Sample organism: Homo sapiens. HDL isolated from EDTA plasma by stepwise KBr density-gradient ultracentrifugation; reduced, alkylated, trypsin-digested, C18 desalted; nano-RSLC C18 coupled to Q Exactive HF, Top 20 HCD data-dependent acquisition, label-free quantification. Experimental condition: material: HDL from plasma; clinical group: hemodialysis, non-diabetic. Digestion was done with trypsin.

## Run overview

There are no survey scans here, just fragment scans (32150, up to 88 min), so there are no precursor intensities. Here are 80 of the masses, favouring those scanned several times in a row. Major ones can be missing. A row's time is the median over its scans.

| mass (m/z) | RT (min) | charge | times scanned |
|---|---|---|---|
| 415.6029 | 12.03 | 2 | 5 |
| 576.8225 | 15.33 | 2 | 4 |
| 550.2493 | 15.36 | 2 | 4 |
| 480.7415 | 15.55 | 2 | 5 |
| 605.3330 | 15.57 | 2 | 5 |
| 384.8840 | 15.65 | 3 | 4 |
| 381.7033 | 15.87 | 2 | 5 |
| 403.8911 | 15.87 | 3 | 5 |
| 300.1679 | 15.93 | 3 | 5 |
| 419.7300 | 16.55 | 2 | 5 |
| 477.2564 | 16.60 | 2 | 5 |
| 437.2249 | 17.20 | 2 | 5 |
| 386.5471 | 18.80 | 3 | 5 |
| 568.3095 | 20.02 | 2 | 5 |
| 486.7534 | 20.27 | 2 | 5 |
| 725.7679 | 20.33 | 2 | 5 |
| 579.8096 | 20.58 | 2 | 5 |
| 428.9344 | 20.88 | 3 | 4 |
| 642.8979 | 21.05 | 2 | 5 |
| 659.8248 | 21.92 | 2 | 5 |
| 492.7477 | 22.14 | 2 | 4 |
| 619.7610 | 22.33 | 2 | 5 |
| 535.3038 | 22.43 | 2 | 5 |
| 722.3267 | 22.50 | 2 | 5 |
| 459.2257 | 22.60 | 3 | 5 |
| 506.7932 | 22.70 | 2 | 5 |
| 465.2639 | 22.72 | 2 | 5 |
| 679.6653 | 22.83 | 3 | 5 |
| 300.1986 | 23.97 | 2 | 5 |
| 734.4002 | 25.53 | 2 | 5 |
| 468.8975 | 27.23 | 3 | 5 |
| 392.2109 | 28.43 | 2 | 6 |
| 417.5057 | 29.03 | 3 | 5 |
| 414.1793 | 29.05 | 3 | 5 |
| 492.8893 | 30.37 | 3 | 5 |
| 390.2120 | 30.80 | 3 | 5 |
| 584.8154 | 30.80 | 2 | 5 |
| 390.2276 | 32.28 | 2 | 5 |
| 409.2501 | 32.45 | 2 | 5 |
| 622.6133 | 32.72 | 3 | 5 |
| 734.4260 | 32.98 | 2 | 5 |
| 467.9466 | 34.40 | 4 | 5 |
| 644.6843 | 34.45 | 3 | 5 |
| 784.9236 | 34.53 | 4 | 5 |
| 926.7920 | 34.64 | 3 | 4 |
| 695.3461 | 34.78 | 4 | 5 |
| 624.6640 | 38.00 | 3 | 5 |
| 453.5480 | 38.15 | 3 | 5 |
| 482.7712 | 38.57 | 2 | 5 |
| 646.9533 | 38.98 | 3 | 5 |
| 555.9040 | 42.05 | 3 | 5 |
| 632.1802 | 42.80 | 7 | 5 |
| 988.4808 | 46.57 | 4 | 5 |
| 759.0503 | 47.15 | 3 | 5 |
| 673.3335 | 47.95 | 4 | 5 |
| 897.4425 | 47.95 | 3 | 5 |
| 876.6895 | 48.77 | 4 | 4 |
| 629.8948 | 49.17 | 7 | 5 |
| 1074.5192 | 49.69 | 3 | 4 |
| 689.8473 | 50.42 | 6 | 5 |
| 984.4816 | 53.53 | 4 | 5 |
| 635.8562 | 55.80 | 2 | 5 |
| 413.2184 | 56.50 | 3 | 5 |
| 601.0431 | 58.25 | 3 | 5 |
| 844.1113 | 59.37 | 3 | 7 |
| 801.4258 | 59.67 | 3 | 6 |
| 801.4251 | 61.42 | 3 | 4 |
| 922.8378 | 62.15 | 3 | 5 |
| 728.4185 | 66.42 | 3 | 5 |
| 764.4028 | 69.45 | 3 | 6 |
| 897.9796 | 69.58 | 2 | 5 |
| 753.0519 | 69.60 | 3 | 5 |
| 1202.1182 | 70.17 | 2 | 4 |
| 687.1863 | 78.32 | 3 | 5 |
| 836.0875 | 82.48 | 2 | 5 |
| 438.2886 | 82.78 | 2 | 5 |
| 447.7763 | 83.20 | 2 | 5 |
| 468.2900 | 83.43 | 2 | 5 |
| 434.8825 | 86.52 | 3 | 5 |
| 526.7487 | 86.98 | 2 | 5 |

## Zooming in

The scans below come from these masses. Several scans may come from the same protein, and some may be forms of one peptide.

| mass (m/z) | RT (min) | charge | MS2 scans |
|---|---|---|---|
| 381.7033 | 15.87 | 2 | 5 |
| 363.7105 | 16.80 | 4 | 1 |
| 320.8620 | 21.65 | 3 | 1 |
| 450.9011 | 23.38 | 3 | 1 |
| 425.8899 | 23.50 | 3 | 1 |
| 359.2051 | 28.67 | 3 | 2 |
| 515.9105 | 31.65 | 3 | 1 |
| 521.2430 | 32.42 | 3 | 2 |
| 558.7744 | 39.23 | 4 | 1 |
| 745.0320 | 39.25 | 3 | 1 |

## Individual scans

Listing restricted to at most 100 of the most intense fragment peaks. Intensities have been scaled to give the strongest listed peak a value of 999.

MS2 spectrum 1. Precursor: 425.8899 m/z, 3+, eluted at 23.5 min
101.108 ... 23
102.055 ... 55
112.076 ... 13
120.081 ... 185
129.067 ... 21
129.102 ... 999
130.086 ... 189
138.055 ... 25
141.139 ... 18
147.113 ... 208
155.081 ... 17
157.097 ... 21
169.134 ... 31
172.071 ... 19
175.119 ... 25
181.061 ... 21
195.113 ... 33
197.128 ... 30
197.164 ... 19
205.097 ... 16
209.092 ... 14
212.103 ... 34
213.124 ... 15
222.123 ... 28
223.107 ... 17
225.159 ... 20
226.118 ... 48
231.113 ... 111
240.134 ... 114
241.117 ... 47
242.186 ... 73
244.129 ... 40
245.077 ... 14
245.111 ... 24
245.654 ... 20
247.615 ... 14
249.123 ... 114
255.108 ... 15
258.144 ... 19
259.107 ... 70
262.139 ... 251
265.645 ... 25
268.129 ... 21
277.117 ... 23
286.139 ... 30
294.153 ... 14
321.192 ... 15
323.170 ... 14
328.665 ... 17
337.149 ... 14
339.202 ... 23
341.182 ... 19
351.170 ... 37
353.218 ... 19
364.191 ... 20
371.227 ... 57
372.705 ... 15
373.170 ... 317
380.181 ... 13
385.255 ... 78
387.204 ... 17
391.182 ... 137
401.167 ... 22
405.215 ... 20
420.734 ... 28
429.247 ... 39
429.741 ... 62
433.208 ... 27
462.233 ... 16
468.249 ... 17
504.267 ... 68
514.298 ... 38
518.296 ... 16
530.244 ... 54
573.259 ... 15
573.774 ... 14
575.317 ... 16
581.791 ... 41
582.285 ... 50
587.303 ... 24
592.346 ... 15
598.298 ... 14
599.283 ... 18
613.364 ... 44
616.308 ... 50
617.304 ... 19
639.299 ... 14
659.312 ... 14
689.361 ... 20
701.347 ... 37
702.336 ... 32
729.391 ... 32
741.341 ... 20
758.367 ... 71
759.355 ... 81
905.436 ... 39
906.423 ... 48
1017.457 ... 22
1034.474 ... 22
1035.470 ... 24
Fragment assignments:
  147.113 y1 +K
  262.139 y2 +D
  391.182 y3 +E
  504.267 y4 +L
  587.303 y5 +T(-18.01)
  294.153 y5^2
  701.347 y6 +N
  758.367 y7 +G
  905.436 y8 +F
  1034.474 y9 +E
  581.791 y10^2 +K
  242.186 b2 +LK
  371.227 b3 +E
  518.296 b4 +F
  575.317 b5 +G
  689.361 b6 +N
  129.102 y1-H2O
  130.086 y1-NH3
  244.129 y2-H2O
  245.111 y2-NH3
  373.170 y3-H2O
  741.341 y7-NH3
  1017.457 y9-NH3
  225.159 b2-NH3
  353.218 b3-H2O
  255.108 int(GNT(-18.01))
  387.204 int(KEF-H2O)
  405.215 int(KEF)
  462.233 int(KEFG)
  101.108 K immonium
  102.055 E immonium
  120.081 F immonium
  1035.470 y9 iso1
Candidate: LKEFGNT(-18.01)LEDK
Match confidence: 0.90
Protein: Apolipoprotein C-I (APOC1, P02654)

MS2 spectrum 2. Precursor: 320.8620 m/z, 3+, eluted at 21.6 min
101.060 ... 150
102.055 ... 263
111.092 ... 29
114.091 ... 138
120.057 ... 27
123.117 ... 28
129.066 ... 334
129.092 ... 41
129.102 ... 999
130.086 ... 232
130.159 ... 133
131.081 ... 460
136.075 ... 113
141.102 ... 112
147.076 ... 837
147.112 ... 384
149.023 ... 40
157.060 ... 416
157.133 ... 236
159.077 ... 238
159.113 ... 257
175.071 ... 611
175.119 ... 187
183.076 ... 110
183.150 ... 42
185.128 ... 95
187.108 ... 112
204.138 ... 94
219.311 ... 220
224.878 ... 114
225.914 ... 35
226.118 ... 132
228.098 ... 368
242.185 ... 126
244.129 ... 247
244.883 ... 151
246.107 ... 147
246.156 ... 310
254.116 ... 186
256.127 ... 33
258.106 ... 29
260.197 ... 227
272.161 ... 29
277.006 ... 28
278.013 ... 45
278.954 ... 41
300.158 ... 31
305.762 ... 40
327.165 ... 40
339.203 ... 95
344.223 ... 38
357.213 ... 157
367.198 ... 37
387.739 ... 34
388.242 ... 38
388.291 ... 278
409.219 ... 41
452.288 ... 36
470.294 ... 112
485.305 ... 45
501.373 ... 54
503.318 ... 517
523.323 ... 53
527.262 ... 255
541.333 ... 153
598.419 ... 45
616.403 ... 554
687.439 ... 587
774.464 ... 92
Fragment assignments:
  147.112 y1 +K
  260.197 y2 +L
  388.291 y3 +K
  503.318 y4 +D
  616.403 y5 +L
  687.439 y6 +A
  344.223 y6^2
  774.464 y7 +S
  387.739 y7^2
  187.108 b2 +VS
  129.102 y1-H2O
  130.086 y1-NH3
  242.185 y2-H2O
  485.305 y4-H2O
  256.127 b3-H2O
  327.165 b4-H2O
  159.113 a2
  228.098 int(SSA-H2O)
  246.107 int(SSA)
  272.161 int(SAL)
  300.158 int(ALD)
  357.213 int(LDK)
  470.294 int(LDKL)
Candidate: VSSALDKLK
Match confidence: 0.99
Protein: Apolipoprotein C-I (APOC1, P02654)

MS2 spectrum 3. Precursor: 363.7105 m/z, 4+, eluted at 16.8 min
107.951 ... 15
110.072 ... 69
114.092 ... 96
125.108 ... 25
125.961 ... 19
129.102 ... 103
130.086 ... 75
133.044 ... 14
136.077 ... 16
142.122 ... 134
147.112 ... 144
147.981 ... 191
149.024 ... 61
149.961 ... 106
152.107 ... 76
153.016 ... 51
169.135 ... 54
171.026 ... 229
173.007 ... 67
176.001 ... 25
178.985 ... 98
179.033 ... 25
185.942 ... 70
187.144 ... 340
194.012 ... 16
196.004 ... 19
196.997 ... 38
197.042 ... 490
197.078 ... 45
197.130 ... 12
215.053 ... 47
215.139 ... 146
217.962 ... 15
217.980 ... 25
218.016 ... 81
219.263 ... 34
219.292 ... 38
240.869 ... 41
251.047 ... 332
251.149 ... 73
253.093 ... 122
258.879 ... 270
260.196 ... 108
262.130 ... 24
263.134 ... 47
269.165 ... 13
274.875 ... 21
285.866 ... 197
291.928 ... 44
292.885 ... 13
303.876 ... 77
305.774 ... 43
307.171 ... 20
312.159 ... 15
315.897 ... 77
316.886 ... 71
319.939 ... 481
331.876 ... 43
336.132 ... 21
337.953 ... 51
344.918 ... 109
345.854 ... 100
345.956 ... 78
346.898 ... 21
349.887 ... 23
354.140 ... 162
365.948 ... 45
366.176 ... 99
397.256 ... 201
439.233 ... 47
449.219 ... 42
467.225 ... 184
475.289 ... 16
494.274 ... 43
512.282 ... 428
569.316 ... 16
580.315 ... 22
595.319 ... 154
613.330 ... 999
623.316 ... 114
Fragment assignments: no assignments
Candidate: unknown

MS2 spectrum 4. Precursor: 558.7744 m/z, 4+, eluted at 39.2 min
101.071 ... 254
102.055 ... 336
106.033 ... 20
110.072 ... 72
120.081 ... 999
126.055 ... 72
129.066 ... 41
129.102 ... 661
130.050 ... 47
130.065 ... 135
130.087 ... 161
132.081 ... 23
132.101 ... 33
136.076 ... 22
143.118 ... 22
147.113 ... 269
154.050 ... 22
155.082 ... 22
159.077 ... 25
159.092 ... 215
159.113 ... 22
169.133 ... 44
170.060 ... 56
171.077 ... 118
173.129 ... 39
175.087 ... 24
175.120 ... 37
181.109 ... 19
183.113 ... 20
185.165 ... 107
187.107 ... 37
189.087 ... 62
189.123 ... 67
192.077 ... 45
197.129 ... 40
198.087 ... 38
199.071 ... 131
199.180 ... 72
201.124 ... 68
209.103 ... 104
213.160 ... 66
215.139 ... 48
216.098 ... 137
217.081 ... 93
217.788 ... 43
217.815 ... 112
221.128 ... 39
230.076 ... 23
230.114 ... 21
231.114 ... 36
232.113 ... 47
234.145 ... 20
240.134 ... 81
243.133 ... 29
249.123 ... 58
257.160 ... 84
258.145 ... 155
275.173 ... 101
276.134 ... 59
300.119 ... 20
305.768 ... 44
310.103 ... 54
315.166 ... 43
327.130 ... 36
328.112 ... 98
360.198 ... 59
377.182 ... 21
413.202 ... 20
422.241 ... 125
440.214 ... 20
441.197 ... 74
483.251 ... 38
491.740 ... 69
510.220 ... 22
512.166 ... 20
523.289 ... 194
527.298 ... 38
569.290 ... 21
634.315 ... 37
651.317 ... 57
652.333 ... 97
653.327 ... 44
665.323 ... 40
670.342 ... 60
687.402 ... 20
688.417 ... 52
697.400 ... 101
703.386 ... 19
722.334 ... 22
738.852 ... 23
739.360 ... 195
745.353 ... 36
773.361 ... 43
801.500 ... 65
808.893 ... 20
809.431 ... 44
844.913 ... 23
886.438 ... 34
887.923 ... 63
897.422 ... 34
Fragment assignments:
  147.113 y1 +K
  275.173 y2 +Q
  422.241 y3 +F
  523.289 y4 +T
  652.333 y5 +E
  739.360 y6 +S
  886.438 y7 +F
  808.893 y12^2
  887.923 y14^2 +SA
  216.098 b2 +QS
  129.102 y1-H2O
  130.087 y1-NH3
  257.160 y2-H2O
  258.145 y2-NH3
  634.315 y5-H2O
  722.334 y6-NH3
  198.087 b2-H2O
  199.071 b2-NH3
  327.130 b3-H2O
  328.112 b3-NH3
  440.214 b4-H2O
  441.197 b4-NH3
  665.323 b11-NH3^2
  738.852 b12-NH3^2
  897.422 b15-NH3^2
  101.071 a1
  159.077 int(SA)
  173.129 int(LS-CO)
  183.113 int(LS-H2O)
  189.087 int(SE-CO)
  201.124 int(LS)
  215.139 int(EL-CO)
  217.081 int(SE)
  221.128 int(TF-CO)
  231.114 int(TF-H2O)
  243.133 int(EL)
  249.123 int(TF)
  276.134 int(FQ)
  377.182 int(TFQ)
  102.055 E immonium
  120.081 F immonium
  159.092 W immonium
Candidate: QSELSAKMREWFSETFQK
Match confidence: 0.99
Protein: Apolipoprotein C-I (APOC1, P02654)

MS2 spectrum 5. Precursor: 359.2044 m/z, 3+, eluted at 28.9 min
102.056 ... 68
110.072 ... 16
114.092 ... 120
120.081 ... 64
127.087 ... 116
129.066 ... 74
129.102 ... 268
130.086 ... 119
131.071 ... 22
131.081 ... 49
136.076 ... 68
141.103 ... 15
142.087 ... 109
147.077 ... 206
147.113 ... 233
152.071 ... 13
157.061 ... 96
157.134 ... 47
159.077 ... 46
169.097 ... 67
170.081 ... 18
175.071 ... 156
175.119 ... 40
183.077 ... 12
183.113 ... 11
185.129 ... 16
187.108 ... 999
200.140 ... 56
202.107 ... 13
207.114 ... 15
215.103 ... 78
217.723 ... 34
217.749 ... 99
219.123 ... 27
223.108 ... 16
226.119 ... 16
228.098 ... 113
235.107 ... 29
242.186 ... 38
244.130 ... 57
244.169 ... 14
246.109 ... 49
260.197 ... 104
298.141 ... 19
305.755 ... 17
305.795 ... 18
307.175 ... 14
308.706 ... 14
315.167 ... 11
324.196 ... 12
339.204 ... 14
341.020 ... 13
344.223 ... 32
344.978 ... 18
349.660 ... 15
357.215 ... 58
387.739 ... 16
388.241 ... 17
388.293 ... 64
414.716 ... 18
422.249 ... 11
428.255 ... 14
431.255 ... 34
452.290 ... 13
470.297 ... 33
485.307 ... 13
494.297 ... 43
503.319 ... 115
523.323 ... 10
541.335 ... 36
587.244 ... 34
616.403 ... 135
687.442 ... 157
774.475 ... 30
Relative to scan 2, the neutral mass is about 115.03 Da heavier. Shared peaks include scan 2's y2, y3, y4, y5, y6, y6^2, y7 and y7^2.
Fragment assignments:
  147.113 y1 +K
  260.197 y2 +L
  388.293 y3 +K
  503.319 y4 +D
  616.403 y5 +L
  308.706 y5^2
  687.442 y6 +A
  344.223 y6^2
  774.475 y7 +S
  387.739 y7^2
  431.255 y8^2 +S
  215.103 b2 +DV
  129.102 y1-H2O
  130.086 y1-NH3
  242.186 y2-H2O
  485.307 y4-H2O
  422.249 y8-H2O^2
  187.108 a2
  131.081 int(SA-CO)
  147.077 int(SS-CO)
  157.061 int(SS-H2O)
  157.134 int(AL-CO)
  159.077 int(SA)
  175.071 int(SS)
  185.129 int(AL)
  228.098 int(SSA-H2O)
  244.130 int(DK)
  246.109 int(SSA)
  357.215 int(LDK)
  470.297 int(LDKL)
Candidate: DVSSALDKLK
Match confidence: 0.99
Protein: Apolipoprotein C-I (APOC1, P02654)

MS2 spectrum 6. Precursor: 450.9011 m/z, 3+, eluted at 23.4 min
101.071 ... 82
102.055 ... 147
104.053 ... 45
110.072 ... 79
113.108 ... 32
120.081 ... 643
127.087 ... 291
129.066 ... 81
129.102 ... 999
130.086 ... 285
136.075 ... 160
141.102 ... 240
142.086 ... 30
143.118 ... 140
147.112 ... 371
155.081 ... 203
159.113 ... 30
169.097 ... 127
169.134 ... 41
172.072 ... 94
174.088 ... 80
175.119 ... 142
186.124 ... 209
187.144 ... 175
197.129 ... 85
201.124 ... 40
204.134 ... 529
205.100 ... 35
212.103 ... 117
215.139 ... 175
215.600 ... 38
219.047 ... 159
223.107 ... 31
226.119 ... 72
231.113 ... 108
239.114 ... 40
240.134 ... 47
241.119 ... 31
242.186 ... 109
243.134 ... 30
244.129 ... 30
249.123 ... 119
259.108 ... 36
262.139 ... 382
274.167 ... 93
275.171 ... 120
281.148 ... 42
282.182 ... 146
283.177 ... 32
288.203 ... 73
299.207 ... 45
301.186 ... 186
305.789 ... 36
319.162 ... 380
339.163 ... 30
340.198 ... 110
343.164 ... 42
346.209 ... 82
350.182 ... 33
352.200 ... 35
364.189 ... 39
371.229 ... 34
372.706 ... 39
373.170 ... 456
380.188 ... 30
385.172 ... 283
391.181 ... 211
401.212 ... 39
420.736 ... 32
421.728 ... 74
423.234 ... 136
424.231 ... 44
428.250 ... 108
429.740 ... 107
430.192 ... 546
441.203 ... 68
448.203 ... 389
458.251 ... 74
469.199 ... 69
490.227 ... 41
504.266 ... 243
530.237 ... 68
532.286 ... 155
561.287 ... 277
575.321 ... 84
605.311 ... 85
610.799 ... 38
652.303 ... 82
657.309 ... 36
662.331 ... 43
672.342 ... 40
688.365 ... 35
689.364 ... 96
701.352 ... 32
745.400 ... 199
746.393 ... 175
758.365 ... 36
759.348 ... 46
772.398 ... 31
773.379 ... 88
Against scan 1, the neutral mass is about 75.03 Da heavier. Shared peaks include scan 1's b2, b3, b5, b6, y1 and y2. Shifted by that mass: that scan's y5 to 662.331.
Fragment assignments:
  147.112 y1 +K
  262.139 y2 +D
  448.203 y3 +E(+57.02)
  561.287 y4 +L
  281.148 y4^2
  662.331 y5 +T
  242.186 b2 +LK
  371.229 b3 +E
  575.321 b5 +FG
  689.364 b6 +N
  129.102 y1-H2O
  130.086 y1-NH3
  244.129 y2-H2O
  430.192 y3-H2O
  215.600 y3-H2O^2
  758.365 y6-H2O
  759.348 y6-NH3
  610.799 y10-NH3^2
  672.342 b6-NH3
  772.398 b7-H2O
  773.379 b7-NH3
  102.055 E immonium
  120.081 F immonium
Candidate: LKEFGNTLE(+57.02)DK
Match confidence: 0.55
Other contenders: (+57.02)-LKEFGNTLEDK 0.10; anything else 0.35
Protein: Apolipoprotein C-I (APOC1, P02654), if the peptide is right

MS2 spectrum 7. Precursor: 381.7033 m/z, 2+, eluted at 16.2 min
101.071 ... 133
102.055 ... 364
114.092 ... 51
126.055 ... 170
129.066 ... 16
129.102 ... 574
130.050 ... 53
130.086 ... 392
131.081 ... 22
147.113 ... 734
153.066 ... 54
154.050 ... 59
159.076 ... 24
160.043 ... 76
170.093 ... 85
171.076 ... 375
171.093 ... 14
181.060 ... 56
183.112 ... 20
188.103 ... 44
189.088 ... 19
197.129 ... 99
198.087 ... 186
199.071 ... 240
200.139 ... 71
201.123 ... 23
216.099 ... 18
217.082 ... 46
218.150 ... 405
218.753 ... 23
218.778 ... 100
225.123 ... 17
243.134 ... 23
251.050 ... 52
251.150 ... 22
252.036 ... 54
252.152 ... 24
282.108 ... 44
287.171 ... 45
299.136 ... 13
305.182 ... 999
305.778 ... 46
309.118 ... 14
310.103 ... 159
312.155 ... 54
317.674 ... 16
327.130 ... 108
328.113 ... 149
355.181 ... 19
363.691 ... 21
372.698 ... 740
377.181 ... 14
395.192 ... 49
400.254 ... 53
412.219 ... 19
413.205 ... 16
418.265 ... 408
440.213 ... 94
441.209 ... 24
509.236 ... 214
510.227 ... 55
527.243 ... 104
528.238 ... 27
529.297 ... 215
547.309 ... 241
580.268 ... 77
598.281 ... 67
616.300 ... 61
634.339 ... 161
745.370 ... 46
Fragment assignments:
  147.113 y1 +K
  218.150 y2 +A
  305.182 y3 +S
  418.265 y4 +L
  547.309 y5 +E
  634.339 y6 +S
  317.674 y6^2
  216.099 b2 +QS
  129.102 y1-H2O
  130.086 y1-NH3
  200.139 y2-H2O
  201.123 y2-NH3
  287.171 y3-H2O
  400.254 y4-H2O
  529.297 y5-H2O
  198.087 b2-H2O
  199.071 b2-NH3
  327.130 b3-H2O
  328.113 b3-NH3
  440.213 b4-H2O
  527.243 b5-H2O
  598.281 b6-H2O
  101.071 a1
  188.103 a2
  372.698 p-H2O^2
  131.081 int(SA-CO)
  159.076 int(SA)
  189.088 int(SE-CO)
  217.082 int(SE)
  225.123 int(EL-H2O)
  243.134 int(EL)
  102.055 E immonium
Candidate: QSELSAK
Match confidence: 0.99
Protein: Apolipoprotein C-I (APOC1, P02654)

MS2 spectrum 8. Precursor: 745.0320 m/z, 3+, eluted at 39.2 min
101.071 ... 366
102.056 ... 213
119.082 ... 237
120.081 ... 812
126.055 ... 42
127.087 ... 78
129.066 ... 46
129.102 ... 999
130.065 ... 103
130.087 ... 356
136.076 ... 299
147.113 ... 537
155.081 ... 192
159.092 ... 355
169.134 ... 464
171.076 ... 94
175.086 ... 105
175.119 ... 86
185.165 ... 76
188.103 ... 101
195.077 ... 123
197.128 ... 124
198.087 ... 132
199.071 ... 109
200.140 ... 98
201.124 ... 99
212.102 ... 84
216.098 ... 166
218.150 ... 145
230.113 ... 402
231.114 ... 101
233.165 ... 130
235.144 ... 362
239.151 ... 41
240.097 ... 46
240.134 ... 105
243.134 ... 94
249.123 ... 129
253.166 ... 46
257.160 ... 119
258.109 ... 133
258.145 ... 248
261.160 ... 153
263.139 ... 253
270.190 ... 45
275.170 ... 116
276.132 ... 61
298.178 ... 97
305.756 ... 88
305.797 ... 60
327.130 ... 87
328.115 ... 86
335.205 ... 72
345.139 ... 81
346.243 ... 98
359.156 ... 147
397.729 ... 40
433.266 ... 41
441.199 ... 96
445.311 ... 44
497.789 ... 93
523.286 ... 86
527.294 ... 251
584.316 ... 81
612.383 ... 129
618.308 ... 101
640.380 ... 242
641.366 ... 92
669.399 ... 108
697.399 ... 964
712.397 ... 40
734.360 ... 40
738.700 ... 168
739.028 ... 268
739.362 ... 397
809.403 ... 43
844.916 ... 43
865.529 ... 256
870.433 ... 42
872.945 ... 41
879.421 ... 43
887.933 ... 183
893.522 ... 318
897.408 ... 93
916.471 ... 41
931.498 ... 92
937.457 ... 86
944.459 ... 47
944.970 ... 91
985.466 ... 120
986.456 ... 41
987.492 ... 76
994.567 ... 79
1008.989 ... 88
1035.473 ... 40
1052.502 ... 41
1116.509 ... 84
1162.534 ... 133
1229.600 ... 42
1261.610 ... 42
Fragment assignments:
  147.113 y1 +K
  275.170 y2 +Q
  523.286 y4 +TF
  739.362 y6 +SE
  887.933 y14^2
  944.459 y15^2 +L
  1008.989 y16^2 +E
  1052.502 y17^2 +S
  216.098 b2 +QS
  345.139 b3 +E
  129.102 y1-H2O
  130.087 y1-NH3
  257.160 y2-H2O
  258.145 y2-NH3
  879.421 y14-NH3^2
  198.087 b2-H2O
  199.071 b2-NH3
  327.130 b3-H2O
  328.115 b3-NH3
  441.199 b4-NH3
  897.408 b15-NH3^2
  101.071 a1
  188.103 a2
  738.700 p-H2O^3
  739.028 p-NH3^3
  102.056 E immonium
  120.081 F immonium
  159.092 W immonium
Candidate: QSELSAKMREWFSETFQK isolated at M+1
Match confidence: 0.90
Protein: Apolipoprotein C-I (APOC1, P02654)

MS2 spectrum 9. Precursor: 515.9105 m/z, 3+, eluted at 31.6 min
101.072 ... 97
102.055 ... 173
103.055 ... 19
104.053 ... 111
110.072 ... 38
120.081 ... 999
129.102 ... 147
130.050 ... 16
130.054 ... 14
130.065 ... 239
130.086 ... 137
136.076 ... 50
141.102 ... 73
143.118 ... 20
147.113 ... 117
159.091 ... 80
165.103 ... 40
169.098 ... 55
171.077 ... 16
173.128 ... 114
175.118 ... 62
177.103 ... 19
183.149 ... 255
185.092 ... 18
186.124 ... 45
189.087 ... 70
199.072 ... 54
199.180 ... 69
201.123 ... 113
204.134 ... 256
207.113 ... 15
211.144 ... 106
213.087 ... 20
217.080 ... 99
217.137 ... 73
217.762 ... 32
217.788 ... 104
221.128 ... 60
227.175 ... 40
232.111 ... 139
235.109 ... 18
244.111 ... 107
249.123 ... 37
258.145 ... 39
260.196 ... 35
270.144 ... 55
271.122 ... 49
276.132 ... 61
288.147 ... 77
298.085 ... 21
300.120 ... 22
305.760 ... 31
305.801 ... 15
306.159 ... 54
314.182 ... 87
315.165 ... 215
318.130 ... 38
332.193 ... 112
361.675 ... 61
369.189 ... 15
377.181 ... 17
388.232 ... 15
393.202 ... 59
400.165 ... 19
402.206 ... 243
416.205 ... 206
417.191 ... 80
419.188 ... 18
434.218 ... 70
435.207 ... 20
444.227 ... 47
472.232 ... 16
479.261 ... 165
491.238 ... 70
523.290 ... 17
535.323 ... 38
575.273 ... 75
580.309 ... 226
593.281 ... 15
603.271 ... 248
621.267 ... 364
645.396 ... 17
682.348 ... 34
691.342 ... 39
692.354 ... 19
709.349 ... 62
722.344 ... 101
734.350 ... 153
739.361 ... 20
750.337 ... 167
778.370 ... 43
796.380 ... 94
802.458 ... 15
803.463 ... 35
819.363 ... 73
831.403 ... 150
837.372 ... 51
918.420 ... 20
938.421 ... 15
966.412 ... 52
Fragment assignments: no assignments
Candidate: unidentified

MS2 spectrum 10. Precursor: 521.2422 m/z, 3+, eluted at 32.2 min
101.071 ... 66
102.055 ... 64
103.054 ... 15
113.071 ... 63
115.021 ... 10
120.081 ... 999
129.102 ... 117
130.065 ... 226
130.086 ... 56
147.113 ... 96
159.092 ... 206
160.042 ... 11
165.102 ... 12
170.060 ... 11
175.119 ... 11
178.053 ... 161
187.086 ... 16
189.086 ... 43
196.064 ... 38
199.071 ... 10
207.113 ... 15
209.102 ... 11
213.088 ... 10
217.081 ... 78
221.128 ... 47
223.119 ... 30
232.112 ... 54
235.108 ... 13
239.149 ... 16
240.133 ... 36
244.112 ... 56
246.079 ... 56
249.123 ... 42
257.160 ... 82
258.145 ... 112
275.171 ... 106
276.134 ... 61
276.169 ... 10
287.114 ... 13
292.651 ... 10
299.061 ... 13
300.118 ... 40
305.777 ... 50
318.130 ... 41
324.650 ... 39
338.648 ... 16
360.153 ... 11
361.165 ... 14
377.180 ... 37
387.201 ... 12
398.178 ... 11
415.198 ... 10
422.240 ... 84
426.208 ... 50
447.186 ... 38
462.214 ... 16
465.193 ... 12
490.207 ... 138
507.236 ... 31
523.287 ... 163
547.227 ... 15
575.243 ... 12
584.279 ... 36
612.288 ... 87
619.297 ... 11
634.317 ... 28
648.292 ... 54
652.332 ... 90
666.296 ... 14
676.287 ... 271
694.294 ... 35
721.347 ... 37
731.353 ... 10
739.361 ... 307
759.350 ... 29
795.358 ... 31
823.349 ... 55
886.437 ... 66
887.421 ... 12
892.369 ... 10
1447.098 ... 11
Compared with scan 4, this peptide measures about 670.36 Da lighter. The peaks in common include that scan's y1, y2, y3, y4, y5, y6 and y7.
Fragment assignments:
  147.113 y1 +K
  275.171 y2 +Q
  422.240 y3 +F
  523.287 y4 +T
  652.332 y5 +E
  739.361 y6 +S
  886.437 y7 +F
  361.165 b2 +(+57.02)-M(+15.99)R
  490.207 b3 +E
  676.287 b4 +W
  338.648 b4^2
  823.349 b5 +F
  129.102 y1-H2O
  130.086 y1-NH3
  257.160 y2-H2O
  258.145 y2-NH3
  634.317 y5-H2O
  721.347 y6-H2O
  426.208 b3-CH4SO
  612.288 b4-CH4SO
  892.369 b6-H2O
  447.186 b6-NH3^2
  462.214 a3
  648.292 a4
  795.358 a5
  189.086 int(SE-CO)
  199.071 int(SE-H2O)
  207.113 int(FS-CO)
  217.081 int(SE)
  221.128 int(TF-CO)
  235.108 int(FS)
  249.123 int(TF)
  276.134 int(FQ)
  300.118 int(SET-H2O)
  318.130 int(SET)
  377.180 int(TFQ)
  619.297 int(REWF)
  101.071 Q immonium
  102.055 E immonium
  120.081 F immonium
  159.092 W immonium
Candidate: (+57.02)-M(+15.99)REWFSETFQK
Match confidence: 0.70
Other contenders: anything else 0.30
Protein: Apolipoprotein C-I (APOC1, P02654), if the peptide is right

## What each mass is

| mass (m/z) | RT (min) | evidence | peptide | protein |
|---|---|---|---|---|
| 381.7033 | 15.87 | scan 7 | QSELSAK | APOC1 |
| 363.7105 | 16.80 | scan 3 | unassigned | - |
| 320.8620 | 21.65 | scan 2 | VSSALDKLK | APOC1 |
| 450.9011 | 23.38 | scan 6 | LKEFGNTLE(+57.02)DK (uncertain) | APOC1, if the peptide is right |
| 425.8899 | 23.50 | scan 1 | LKEFGNT(-18.01)LEDK | APOC1 |
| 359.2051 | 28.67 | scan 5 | DVSSALDKLK | APOC1 |
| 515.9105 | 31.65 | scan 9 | unassigned | - |
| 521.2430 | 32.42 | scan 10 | (+57.02)-M(+15.99)REWFSETFQK (uncertain) | APOC1, if the peptide is right |
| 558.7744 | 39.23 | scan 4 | QSELSAKMREWFSETFQK | APOC1 |
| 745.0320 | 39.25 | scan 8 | QSELSAKMREWFSETFQK isolated at M+1 | APOC1 |

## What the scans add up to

- Scans 1, 2, 4, 5, 7 and 8: 5 peptides of Apolipoprotein C-I (APOC1, P02654). These scans cover residues 29-47 and 57-74 of its 83 residues. Scans 6 and 10 may belong here too.